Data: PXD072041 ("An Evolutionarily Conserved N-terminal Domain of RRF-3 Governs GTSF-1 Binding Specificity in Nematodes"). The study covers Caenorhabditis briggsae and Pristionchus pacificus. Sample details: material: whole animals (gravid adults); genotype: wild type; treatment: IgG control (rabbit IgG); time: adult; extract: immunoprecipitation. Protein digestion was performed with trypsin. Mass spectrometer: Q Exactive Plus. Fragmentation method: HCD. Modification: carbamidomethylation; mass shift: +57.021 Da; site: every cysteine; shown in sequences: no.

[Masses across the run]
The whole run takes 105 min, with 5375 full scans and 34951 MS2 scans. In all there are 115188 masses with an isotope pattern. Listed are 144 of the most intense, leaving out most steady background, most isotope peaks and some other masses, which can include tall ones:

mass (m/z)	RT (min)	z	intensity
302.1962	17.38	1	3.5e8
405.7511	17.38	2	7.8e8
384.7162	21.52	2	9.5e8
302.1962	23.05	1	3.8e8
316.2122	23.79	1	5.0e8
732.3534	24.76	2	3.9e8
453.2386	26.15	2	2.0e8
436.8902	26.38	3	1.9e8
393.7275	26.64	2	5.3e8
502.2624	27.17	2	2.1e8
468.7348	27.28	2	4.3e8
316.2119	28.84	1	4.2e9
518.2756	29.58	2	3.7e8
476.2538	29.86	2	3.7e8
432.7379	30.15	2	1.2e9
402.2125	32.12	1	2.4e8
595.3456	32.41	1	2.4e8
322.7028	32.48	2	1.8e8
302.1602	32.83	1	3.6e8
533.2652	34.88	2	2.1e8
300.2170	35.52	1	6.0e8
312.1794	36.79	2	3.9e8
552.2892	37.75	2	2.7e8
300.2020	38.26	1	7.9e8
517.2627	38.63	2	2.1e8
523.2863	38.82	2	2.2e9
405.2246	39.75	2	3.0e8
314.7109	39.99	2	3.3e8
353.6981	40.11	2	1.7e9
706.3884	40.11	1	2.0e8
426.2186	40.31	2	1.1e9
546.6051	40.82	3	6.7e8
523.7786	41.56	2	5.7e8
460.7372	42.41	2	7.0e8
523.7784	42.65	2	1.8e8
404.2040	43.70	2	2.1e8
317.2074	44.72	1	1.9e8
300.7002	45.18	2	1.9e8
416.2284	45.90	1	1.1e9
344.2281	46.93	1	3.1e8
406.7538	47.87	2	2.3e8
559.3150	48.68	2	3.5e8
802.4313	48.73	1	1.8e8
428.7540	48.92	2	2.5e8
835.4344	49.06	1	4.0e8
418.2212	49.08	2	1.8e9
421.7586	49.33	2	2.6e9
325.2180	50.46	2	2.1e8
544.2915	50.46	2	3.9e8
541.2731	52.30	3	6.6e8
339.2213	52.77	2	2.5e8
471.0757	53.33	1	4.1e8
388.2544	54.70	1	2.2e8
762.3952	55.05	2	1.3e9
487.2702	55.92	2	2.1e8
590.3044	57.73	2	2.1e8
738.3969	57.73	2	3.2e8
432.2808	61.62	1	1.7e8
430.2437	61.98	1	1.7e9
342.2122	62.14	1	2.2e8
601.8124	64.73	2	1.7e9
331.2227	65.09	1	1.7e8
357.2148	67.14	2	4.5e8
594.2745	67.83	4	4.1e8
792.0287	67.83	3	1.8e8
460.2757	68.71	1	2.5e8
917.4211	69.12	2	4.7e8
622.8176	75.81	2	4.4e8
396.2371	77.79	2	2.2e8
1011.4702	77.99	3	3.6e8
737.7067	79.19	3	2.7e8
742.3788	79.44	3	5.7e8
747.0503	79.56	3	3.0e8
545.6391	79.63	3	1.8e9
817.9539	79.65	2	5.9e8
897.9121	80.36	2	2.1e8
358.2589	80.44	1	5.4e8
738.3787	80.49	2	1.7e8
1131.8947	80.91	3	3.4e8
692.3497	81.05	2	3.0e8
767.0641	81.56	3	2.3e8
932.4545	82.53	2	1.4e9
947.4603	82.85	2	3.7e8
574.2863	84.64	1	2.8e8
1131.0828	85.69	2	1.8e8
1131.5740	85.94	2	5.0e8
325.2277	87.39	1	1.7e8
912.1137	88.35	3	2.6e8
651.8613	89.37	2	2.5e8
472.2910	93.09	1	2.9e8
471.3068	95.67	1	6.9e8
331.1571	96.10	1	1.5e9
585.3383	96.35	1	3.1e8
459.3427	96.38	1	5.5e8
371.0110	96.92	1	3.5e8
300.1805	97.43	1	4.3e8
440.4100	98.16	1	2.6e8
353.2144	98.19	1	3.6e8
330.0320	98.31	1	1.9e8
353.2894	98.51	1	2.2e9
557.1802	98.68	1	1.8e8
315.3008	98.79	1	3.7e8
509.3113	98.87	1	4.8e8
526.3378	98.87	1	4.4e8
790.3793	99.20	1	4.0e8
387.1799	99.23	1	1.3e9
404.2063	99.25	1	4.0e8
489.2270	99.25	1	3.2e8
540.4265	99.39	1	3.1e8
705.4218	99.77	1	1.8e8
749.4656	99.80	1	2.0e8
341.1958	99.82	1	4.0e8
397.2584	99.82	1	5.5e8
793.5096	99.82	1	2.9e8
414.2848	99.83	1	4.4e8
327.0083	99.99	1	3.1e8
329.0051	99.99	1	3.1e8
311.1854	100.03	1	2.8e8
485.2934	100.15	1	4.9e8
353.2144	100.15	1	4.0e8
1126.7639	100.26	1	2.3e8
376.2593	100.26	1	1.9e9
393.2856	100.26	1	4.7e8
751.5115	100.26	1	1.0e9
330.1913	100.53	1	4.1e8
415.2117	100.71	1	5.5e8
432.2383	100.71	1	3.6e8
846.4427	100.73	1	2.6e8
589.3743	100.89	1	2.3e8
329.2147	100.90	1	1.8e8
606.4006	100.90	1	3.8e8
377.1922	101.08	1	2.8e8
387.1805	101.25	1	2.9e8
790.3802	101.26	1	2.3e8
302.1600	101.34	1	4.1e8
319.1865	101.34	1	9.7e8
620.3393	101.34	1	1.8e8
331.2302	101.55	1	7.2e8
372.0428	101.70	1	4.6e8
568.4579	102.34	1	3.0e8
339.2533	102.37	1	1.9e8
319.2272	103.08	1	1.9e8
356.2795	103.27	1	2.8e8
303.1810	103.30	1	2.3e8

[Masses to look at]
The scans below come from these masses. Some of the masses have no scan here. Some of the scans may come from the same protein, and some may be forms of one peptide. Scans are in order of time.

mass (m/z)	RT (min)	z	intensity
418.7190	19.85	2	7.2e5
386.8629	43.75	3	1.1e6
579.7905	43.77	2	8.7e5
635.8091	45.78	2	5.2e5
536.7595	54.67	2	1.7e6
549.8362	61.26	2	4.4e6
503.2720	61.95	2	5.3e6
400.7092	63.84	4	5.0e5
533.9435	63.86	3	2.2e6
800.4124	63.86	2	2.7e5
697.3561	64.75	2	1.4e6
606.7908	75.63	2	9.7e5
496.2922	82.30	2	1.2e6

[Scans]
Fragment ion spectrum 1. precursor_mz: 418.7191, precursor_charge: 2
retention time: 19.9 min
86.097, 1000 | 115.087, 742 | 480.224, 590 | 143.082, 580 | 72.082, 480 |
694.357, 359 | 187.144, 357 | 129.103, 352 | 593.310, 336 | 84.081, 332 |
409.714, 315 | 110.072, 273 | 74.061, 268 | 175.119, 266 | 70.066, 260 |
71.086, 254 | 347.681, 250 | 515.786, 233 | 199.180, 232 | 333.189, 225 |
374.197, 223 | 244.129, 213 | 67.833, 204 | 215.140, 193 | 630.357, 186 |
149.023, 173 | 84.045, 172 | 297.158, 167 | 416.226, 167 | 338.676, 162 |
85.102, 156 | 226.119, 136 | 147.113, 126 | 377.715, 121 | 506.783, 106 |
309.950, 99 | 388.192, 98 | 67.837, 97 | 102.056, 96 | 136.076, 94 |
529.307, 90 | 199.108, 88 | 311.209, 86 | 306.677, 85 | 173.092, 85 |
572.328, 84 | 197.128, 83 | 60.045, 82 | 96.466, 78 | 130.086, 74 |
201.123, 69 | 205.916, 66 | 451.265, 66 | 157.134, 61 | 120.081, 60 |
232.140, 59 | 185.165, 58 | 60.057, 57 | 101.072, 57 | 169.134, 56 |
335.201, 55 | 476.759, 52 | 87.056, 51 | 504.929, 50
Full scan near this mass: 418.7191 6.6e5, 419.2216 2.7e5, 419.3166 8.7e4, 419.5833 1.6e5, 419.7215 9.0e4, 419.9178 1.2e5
Fragment matches: y1 +R = 175.12, y2 +G = 232.14, y3 +T = 333.19, y4 +M(ox) = 480.22, y5 +L = 593.31, y5^2 = 297.16, y6 +T = 694.36, y6^2 = 347.68, b2 +AA = 143.08, b3 +T = 244.13, y4-CH4SO = 416.23, y5-CH4SO = 529.31, y6-CH4SO = 630.36, y6-H2O^2 = 338.68, y7-H2O^2 = 374.20, b3-H2O = 226.12, a2 = 115.09, precursor-H2O^2 = 409.71, internal-AT = 173.09, internal-TL-CO = 187.14, internal-TL-H2O = 197.13, internal-TL = 215.14, Imm-T = 74.06, Imm-L/I = 86.10
Candidate: AATLM(ox)TGR, secure, 99%

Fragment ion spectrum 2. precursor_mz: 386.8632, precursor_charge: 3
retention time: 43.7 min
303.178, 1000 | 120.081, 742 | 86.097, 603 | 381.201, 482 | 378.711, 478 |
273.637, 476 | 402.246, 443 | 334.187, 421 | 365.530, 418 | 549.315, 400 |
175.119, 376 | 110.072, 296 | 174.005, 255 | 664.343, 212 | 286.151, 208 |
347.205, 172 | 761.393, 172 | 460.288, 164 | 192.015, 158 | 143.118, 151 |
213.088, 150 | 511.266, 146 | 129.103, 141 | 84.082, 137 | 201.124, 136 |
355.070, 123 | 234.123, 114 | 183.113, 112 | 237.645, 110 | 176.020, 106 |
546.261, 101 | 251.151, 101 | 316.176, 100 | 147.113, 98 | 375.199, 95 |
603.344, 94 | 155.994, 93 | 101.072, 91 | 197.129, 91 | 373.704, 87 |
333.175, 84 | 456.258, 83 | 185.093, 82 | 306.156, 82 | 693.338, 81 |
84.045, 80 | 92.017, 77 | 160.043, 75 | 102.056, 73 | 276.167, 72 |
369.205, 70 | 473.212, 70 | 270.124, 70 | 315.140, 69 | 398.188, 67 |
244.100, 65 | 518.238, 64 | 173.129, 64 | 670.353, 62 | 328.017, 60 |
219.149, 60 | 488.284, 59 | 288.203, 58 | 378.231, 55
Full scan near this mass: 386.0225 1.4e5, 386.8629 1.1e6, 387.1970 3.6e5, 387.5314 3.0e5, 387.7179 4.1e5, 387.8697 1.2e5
Fragment matches: y1 +R = 175.12, y2 +Q = 303.18, y3 +V = 402.25, y4 +F = 549.32, y5 +D = 664.34, y6 +P = 761.39, y6^2 = 381.20, b3 +M(ox)LH = 398.19, y2-NH3 = 286.15, b2-CH4SO = 197.13, b3-CH4SO = 334.19, b6-CH4SO = 693.34, precursor-CH4SO^3 = 365.53, internal-PD-CO = 185.09, internal-PD = 213.09, internal-LH = 251.15, Imm-Q-NH3 = 84.05, Imm-L/I = 86.10, Imm-Q = 101.07, Imm-H = 110.07, Imm-F = 120.08
Candidate: M(ox)LHPDFVQR, secure, 99%

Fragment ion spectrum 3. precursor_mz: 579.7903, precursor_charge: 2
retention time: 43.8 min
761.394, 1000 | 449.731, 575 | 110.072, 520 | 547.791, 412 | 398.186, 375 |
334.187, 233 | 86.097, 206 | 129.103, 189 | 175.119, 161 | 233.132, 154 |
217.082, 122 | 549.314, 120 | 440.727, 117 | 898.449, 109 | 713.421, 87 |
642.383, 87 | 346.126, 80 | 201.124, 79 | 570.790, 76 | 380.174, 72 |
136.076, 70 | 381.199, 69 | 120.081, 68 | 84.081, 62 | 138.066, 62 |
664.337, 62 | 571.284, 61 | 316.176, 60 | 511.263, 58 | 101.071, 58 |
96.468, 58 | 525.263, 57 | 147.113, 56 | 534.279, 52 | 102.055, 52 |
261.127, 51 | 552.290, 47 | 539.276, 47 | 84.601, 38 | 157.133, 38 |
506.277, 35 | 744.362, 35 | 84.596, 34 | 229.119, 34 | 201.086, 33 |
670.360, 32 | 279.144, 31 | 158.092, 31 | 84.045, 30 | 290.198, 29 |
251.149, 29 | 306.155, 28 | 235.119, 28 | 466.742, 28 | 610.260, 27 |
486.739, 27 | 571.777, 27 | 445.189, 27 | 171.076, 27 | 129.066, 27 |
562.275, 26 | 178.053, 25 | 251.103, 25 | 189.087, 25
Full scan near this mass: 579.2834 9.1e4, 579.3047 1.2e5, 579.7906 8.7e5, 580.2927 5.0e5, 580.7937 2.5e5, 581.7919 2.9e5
The same neutral mass as scan 2, in a different charge state and at about the same time. Recurring here: that scan's b3, y1, y4, y5, y6 and y6^2.
Fragment matches: y1 +R = 175.12, y4 +FVQ = 549.31, y5 +D = 664.34, y6 +P = 761.39, y6^2 = 381.20, y7 +H = 898.45, y7^2 = 449.73, y8^2 +L = 506.28, b2 +M(ox)L = 261.13, b3 +H = 398.19, b5 +PD = 610.26, y1-NH3 = 158.09, y6-NH3 = 744.36, y7-H2O^2 = 440.73, b3-CH4SO = 334.19, b3-H2O = 380.17, a2 = 233.13, precursor-CH4SO^2 = 547.79, precursor-H2O^2 = 570.79, precursor-NH3^2 = 571.28, internal-HP = 235.12, internal-LH = 251.15, Imm-Q-NH3 = 84.05, Imm-L/I = 86.10, Imm-Q = 101.07, Imm-H = 110.07, Imm-F = 120.08
Candidate: M(ox)LHPDFVQR, secure, 99%

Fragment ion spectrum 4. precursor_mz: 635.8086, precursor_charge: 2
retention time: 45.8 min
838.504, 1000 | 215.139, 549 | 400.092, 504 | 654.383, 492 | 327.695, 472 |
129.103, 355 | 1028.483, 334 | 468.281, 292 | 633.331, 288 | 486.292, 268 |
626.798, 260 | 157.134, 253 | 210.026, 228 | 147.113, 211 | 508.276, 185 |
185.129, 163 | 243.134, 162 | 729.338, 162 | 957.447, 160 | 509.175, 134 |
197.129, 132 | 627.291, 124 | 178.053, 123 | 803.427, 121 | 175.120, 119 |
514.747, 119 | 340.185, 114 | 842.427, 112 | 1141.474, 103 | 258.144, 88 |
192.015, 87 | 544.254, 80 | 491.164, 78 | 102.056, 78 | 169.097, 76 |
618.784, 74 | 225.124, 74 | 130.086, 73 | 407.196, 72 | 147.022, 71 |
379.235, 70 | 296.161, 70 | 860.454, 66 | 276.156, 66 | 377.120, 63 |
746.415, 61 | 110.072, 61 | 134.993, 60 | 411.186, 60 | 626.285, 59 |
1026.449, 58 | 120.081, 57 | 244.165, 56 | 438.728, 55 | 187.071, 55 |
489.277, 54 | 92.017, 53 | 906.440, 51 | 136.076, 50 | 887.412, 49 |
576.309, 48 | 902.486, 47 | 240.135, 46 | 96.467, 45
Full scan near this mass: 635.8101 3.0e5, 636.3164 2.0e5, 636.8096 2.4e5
Fragment matches: y1 +K = 147.11, y2 +E = 276.16, y3 +M = 407.20, y4 +H = 544.25, y6 +NA = 729.34, y7 +L = 842.43, y8 +D = 957.45, y9 +A = 1028.48, y9^2 = 514.75, b2 +EI = 243.13, y1-H2O = 129.10, y1-NH3 = 130.09, y2-H2O = 258.14, b2-H2O = 225.12, b3-H2O = 296.16, b4-H2O = 411.19, a1 = 102.06, a2 = 215.14, precursor-H2O^2 = 626.80, precursor-NH3^2 = 627.29, Imm-H = 110.07
Candidate: EIADLNAHMEK, secure, 99%

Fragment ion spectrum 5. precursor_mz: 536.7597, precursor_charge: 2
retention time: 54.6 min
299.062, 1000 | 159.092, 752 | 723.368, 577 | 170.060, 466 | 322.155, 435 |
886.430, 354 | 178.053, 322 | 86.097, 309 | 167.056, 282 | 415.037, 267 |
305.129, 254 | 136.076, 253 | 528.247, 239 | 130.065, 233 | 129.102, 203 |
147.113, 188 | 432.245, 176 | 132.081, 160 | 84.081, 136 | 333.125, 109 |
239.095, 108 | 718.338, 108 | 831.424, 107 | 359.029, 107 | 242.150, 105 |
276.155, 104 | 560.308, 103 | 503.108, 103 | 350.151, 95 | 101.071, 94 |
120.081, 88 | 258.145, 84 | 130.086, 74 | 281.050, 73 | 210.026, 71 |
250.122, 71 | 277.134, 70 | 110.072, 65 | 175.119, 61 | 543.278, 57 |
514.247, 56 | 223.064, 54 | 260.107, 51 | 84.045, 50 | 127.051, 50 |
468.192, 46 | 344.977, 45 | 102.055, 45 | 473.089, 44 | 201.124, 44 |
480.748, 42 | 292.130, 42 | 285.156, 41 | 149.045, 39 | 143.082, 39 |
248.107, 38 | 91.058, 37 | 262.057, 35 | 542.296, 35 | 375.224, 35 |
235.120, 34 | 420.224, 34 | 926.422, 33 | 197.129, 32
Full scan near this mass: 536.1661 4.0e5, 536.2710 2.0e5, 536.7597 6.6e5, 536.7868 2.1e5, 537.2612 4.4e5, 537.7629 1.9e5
Fragment matches: y1 +K = 147.11, y2 +E = 276.16, y3 +V = 375.22, y4 +G = 432.25, y5 +Q = 560.31, y6 +Y = 723.37, y7 +Y = 886.43, b2 +WY = 350.15, y1-H2O = 129.10, y1-NH3 = 130.09, y2-H2O = 258.15, y5-H2O = 542.30, y5-NH3 = 543.28, a2 = 322.16, precursor-NH3^2 = 528.25, internal-QGV = 285.16, Imm-E-H2O = 84.05, Imm-K-NH3 = 84.08, Imm-Q = 101.07, Imm-E = 102.06, Imm-Y = 136.08, Imm-W = 159.09
Candidate: WYYQGVEK, secure, 99%

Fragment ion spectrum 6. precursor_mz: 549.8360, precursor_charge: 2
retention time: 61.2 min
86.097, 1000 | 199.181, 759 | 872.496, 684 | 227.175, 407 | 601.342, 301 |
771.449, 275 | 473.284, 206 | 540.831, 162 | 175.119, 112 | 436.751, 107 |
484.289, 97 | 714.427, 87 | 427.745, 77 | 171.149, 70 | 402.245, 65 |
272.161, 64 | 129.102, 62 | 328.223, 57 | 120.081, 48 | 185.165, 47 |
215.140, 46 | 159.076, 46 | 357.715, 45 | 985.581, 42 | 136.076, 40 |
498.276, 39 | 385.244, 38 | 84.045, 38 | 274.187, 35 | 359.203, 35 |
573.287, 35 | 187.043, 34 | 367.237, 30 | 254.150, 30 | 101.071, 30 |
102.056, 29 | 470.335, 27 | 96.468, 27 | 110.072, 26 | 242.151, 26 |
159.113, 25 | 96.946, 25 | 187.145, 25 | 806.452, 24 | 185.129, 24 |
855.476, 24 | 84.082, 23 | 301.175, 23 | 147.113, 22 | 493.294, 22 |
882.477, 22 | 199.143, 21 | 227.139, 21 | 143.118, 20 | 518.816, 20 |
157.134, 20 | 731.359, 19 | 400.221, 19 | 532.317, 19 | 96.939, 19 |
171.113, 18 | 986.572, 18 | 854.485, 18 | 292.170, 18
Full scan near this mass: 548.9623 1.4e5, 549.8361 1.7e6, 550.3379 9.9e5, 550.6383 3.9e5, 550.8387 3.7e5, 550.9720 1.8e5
Fragment matches: y1 +R = 175.12, y2 +V = 274.19, y3 +Q = 402.25, y4 +A = 473.28, y5 +Q = 601.34, y5^2 = 301.18, y6 +L = 714.43, y6^2 = 357.72, y7 +G = 771.45, y8 +T = 872.50, y8^2 = 436.75, y9 +L = 985.58, y9^2 = 493.29, b2 +LL = 227.18, b3 +T = 328.22, b4 +G = 385.24, y8-H2O = 854.49, y8-NH3 = 855.48, y8-H2O^2 = 427.75, y9-H2O^2 = 484.29, b4-H2O = 367.24, a2 = 199.18, precursor-H2O^2 = 540.83, internal-GL-CO = 143.12, internal-TG = 159.08, internal-GL = 171.11, internal-LT-CO = 187.15, internal-LT = 215.14, internal-LQ = 242.15, internal-LTG-H2O = 254.15, internal-LTG = 272.16, internal-TGLQ = 400.22, Imm-Q-NH3 = 84.05, Imm-L/I = 86.10, Imm-Q = 101.07
Candidate: LLTGLQAQVR, secure, 99%

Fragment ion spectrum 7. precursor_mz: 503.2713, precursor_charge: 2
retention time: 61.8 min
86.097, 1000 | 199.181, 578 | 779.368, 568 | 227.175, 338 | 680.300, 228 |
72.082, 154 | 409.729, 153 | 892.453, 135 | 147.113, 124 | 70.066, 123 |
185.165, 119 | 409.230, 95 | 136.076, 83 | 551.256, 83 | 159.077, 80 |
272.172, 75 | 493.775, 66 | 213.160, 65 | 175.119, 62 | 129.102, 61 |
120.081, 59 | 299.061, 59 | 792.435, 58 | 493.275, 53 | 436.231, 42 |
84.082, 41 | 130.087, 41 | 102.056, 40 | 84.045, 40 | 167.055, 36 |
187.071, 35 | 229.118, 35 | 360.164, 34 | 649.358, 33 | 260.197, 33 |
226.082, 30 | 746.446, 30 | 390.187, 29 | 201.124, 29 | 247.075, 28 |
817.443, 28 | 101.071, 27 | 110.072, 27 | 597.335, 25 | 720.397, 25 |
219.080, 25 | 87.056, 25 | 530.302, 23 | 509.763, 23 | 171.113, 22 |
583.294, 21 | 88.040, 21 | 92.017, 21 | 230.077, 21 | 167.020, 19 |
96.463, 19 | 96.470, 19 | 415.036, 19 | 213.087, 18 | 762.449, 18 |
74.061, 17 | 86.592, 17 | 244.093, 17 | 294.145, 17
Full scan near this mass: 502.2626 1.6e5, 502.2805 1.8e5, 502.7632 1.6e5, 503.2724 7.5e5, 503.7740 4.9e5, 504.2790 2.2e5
Fragment matches: y1 +R = 175.12, y3 +NF = 436.23, y4 +D = 551.26, y5 +E = 680.30, y6 +V = 779.37, y6^2 = 390.19, y7 +L = 892.45, b2 +IL = 227.18, a2 = 199.18, internal-LV-CO = 185.17, internal-VE-CO = 201.12, internal-LV = 213.16, internal-VE = 229.12, internal-DN = 230.08, Imm-V = 72.08, Imm-E-H2O = 84.05, Imm-L/I = 86.10, Imm-N = 87.06, Imm-D = 88.04, Imm-E = 102.06, Imm-F = 120.08
Candidate: ILVEDNFR, probable, 90%

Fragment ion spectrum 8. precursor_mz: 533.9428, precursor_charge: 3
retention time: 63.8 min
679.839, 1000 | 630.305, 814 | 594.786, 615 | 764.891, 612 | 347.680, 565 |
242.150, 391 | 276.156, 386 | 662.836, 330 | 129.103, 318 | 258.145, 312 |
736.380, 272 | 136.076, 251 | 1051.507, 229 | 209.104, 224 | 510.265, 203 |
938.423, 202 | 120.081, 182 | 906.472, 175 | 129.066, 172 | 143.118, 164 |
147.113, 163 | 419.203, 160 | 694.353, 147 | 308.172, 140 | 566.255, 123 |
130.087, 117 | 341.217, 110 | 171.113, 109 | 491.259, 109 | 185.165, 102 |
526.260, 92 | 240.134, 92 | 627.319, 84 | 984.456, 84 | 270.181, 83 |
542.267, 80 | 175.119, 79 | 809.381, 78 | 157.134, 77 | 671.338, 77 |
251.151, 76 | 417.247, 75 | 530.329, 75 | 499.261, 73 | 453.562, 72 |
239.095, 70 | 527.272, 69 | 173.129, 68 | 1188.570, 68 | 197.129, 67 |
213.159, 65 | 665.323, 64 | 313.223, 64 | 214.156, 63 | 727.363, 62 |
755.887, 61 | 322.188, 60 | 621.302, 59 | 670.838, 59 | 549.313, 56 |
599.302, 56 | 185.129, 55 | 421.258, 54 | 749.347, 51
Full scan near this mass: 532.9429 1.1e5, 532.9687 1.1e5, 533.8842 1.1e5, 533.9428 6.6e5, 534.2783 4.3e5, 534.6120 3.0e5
Fragment matches: y1 +K = 147.11, y2 +E = 276.16, y5 +FRD = 694.35, y5^2 = 347.68, y6 +D = 809.38, y7 +E = 938.42, y8 +L = 1051.51, y8^2 = 526.26, y9 +H = 1188.57, y9^2 = 594.79, y10^2 +A = 630.31, y11^2 +V = 679.84, y11^3 = 453.56, y12^2 +I = 736.38, y12^3 = 491.26, y13^2 +G = 764.89, y13^3 = 510.27, b2 +AG = 129.07, b3 +I = 242.15, b4 +V = 341.22, b6 +AH = 549.31, b9 +LED = 906.47, b10^2 +F = 527.27, b12^2 +RD = 662.84, b13^2 +E = 727.36, y1-H2O = 129.10, y1-NH3 = 130.09, y2-H2O = 258.15, y10-H2O^2 = 621.30, y11-H2O^2 = 670.84, y13-H2O^2 = 755.89, a3 = 214.16, a4 = 313.22, internal-GI-CO = 143.12, internal-GI = 171.11, internal-IV-CO = 185.17, internal-AH = 209.10, internal-IV = 213.16, internal-HL = 251.15, internal-GIV = 270.18, internal-VAH = 308.17, internal-AHL = 322.19, internal-DFR = 419.20, internal-IVAH = 421.26, Imm-F = 120.08, y11-H2O^2 isotope = 671.34
Candidate: AGIVAHLEDFRDEK, secure, 99%

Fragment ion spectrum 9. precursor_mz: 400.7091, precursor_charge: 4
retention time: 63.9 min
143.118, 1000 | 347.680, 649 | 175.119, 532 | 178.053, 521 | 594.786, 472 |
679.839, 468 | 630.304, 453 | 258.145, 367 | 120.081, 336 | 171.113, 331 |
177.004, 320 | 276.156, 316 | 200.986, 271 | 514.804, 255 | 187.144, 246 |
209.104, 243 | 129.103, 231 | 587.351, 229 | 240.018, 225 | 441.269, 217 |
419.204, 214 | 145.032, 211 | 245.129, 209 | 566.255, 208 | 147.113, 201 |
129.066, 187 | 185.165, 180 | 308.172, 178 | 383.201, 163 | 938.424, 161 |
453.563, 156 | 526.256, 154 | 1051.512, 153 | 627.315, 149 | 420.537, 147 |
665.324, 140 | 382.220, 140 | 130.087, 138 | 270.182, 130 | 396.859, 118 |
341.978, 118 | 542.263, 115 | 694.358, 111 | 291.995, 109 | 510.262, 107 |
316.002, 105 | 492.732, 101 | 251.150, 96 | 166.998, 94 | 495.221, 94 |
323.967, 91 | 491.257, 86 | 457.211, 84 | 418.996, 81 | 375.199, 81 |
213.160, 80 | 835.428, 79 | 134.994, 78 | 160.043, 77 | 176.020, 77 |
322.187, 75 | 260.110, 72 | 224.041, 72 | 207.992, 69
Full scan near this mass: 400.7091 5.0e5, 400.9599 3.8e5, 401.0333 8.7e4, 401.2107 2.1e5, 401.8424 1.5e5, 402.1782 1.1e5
The same neutral mass as scan 8, in a different charge state and at about the same time. The peaks in common include that scan's y8, y8^2, y9^2, y10^2, y11^2, y11^3, y12^3 and y13^3.
Fragment matches: y1 +K = 147.11, y2 +E = 276.16, y5 +FRD = 694.36, y5^2 = 347.68, y7 +ED = 938.42, y8 +L = 1051.51, y8^2 = 526.26, y9^2 +H = 594.79, y9^3 = 396.86, y10^2 +A = 630.30, y10^3 = 420.54, y11^2 +V = 679.84, y11^3 = 453.56, y12^3 +I = 491.26, y13^3 +G = 510.26, b2 +AG = 129.07, y1-H2O = 129.10, y1-NH3 = 130.09, y2-H2O = 258.15, internal-GIV = 270.18, internal-VAH = 308.17, internal-AHL = 322.19, internal-DFR = 419.20, internal-HLED = 495.22, Imm-F = 120.08
Candidate: AGIVAHLEDFRDEK, secure, 99%

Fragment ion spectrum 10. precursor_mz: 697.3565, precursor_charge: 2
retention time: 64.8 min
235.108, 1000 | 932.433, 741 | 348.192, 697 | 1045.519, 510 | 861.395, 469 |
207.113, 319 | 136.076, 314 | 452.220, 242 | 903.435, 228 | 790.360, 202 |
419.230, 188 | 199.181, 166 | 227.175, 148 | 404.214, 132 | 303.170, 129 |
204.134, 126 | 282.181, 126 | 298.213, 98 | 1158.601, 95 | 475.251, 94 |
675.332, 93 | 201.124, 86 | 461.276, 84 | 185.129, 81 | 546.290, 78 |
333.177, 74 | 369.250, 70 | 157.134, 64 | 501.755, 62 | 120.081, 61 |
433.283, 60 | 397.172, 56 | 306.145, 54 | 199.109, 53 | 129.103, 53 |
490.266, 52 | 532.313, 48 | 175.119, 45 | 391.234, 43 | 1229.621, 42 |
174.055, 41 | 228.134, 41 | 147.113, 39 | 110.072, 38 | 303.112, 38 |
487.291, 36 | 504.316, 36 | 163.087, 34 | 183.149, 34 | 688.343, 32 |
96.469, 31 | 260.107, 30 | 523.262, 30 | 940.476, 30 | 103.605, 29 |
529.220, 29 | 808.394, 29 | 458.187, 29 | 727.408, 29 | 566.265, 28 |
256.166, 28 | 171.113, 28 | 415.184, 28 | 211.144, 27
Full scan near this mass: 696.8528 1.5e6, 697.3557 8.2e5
Fragment matches: y1 +K = 147.11, y2 +G = 204.13, y3 +E = 333.18, y4 +A = 404.21, y5 +A = 475.25, y6 +A = 546.29, y7 +E = 675.33, y8 +D = 790.36, y9 +A = 861.40, y10 +A = 932.43, y11 +L = 1045.52, y11^2 = 523.26, y12 +I = 1158.60, b2 +YA = 235.11, b3 +I = 348.19, b4 +L = 461.28, b5 +A = 532.31, y1-H2O = 129.10, a2 = 207.11, a4 = 433.28, a5 = 504.32, precursor-NH3^2 = 688.34, internal-AI-CO = 157.13, internal-AI = 185.13, internal-IL-CO = 199.18, internal-IL = 227.18, internal-LAA = 256.17, internal-AIL = 298.21, internal-AILA = 369.25, Imm-Y = 136.08
Candidate: YAILAADEAAAEGK via the M+1 peak, secure, 99%

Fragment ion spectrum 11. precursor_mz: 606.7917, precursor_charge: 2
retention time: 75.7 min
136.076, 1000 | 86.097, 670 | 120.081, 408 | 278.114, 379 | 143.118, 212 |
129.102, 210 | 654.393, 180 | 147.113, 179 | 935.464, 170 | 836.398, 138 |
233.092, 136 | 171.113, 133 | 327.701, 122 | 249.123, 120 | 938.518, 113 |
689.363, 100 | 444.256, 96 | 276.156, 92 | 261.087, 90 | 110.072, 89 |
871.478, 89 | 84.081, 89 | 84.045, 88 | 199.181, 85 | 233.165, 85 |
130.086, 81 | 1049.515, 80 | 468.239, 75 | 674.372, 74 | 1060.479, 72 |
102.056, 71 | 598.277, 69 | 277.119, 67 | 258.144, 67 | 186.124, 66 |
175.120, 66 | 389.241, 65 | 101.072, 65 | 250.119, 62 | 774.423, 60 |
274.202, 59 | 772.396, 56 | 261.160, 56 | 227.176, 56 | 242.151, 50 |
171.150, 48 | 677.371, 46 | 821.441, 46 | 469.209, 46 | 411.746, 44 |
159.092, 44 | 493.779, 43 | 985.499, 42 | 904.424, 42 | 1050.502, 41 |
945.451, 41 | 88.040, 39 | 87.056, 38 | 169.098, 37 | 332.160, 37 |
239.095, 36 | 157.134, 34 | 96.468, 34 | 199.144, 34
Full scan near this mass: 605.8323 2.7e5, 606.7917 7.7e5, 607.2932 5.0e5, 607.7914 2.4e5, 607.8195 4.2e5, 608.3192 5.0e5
Fragment matches: y1 +K = 147.11, y2 +E = 276.16, y3 +L = 389.24, y5 +NW = 689.36, y6 +M(ox) = 836.40, y7 +V = 935.46, y7^2 = 468.24, y8 +N = 1049.52, b2 +YN = 278.11, y1-H2O = 129.10, y1-NH3 = 130.09, y2-H2O = 258.14, y6-CH4SO = 772.40, b2-NH3 = 261.09, a2 = 250.12, precursor-NH3^2 = 598.28, Imm-E-H2O = 84.05, Imm-K-NH3 = 84.08, Imm-L/I = 86.10, Imm-N = 87.06, Imm-E = 102.06, Imm-Y = 136.08, Imm-W = 159.09
Candidate: YNVM(ox)NWLEK, secure, 99%

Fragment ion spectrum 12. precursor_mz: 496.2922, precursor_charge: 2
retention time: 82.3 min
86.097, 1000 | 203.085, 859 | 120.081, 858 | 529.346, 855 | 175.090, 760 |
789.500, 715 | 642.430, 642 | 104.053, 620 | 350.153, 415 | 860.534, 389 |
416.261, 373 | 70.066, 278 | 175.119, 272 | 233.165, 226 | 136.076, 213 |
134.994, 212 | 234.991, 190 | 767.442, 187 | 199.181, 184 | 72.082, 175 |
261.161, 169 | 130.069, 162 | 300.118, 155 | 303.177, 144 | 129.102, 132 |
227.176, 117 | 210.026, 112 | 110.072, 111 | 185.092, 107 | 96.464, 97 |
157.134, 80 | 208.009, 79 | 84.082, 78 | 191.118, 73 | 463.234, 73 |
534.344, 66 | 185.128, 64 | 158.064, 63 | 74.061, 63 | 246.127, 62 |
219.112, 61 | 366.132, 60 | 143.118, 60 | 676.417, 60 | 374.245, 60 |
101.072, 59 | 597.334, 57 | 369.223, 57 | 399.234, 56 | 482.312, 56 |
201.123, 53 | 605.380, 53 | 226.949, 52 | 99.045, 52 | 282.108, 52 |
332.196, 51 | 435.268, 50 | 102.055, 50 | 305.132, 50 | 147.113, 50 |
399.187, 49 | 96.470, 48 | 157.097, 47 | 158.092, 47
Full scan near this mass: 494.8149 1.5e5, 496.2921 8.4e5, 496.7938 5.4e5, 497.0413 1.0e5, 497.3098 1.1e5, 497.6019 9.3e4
Fragment matches: y1 +R = 175.12, y2 +Q = 303.18, y3 +I = 416.26, y4 +I = 529.35, y5 +L = 642.43, y6 +F = 789.50, y7 +A = 860.53, b2 +MA = 203.09, b3 +F = 350.15, b4 +L = 463.23, y1-NH3 = 158.09, y3-NH3 = 399.23, a2 = 175.09, internal-AF-CO = 191.12, internal-LI-CO = 199.18, internal-AF = 219.11, internal-LI = 227.18, internal-FL-CO = 233.17, internal-FL = 261.16, internal-AFL = 332.20, internal-FLI = 374.25, Imm-L/I = 86.10, Imm-Q = 101.07, Imm-M = 104.05, Imm-F = 120.08
Candidate: MAFLIIQR, secure, 99%

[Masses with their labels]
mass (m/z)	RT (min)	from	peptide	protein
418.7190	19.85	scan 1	AATLM(ox)TGR	Myo-2 (A0A2A6D0B2)
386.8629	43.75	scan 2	M(ox)LHPDFVQR	Myo-2 (A0A2A6D0B2)
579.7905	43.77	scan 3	M(ox)LHPDFVQR	Myo-2 (A0A2A6D0B2)
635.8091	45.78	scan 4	EIADLNAHMEK	Myo-2 (A0A2A6D0B2)
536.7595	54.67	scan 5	WYYQGVEK	Myo-2 (A0A2A6D0B2)
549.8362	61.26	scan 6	LLTGLQAQVR	Myo-2 (A0A2A6D0B2)
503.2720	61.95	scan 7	ILVEDNFR	Myo-2 (A0A2A6D0B2)
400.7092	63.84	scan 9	AGIVAHLEDFRDEK	Myo-2 (A0A2A6D0B2)
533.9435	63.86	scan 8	AGIVAHLEDFRDEK	Myo-2 (A0A2A6D0B2)
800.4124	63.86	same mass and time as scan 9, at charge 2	AGIVAHLEDFRDEK	Myo-2 (A0A2A6D0B2)
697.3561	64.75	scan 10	YAILAADEAAAEGK via the M+1 peak	Myo-2 (A0A2A6D0B2)
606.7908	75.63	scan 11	YNVM(ox)NWLEK	Myo-2 (A0A2A6D0B2)
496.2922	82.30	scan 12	MAFLIIQR	Myo-2 (A0A2A6D0B2)

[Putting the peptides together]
- Scans 1, 2, 3, 4, 5, 6, 7, 8, 9, 10, 11 and 12: 10 peptides of Myo-2 (WBGene00116910, A0A2A6D0B2, Pristionchus pacificus). These scans cover residues 1362-1370, 1494-1516, 1522-1529, 1535-1542, 1552-1565, 1569-1586, 1594-1601 and 1668-1678 of its 2692 residues.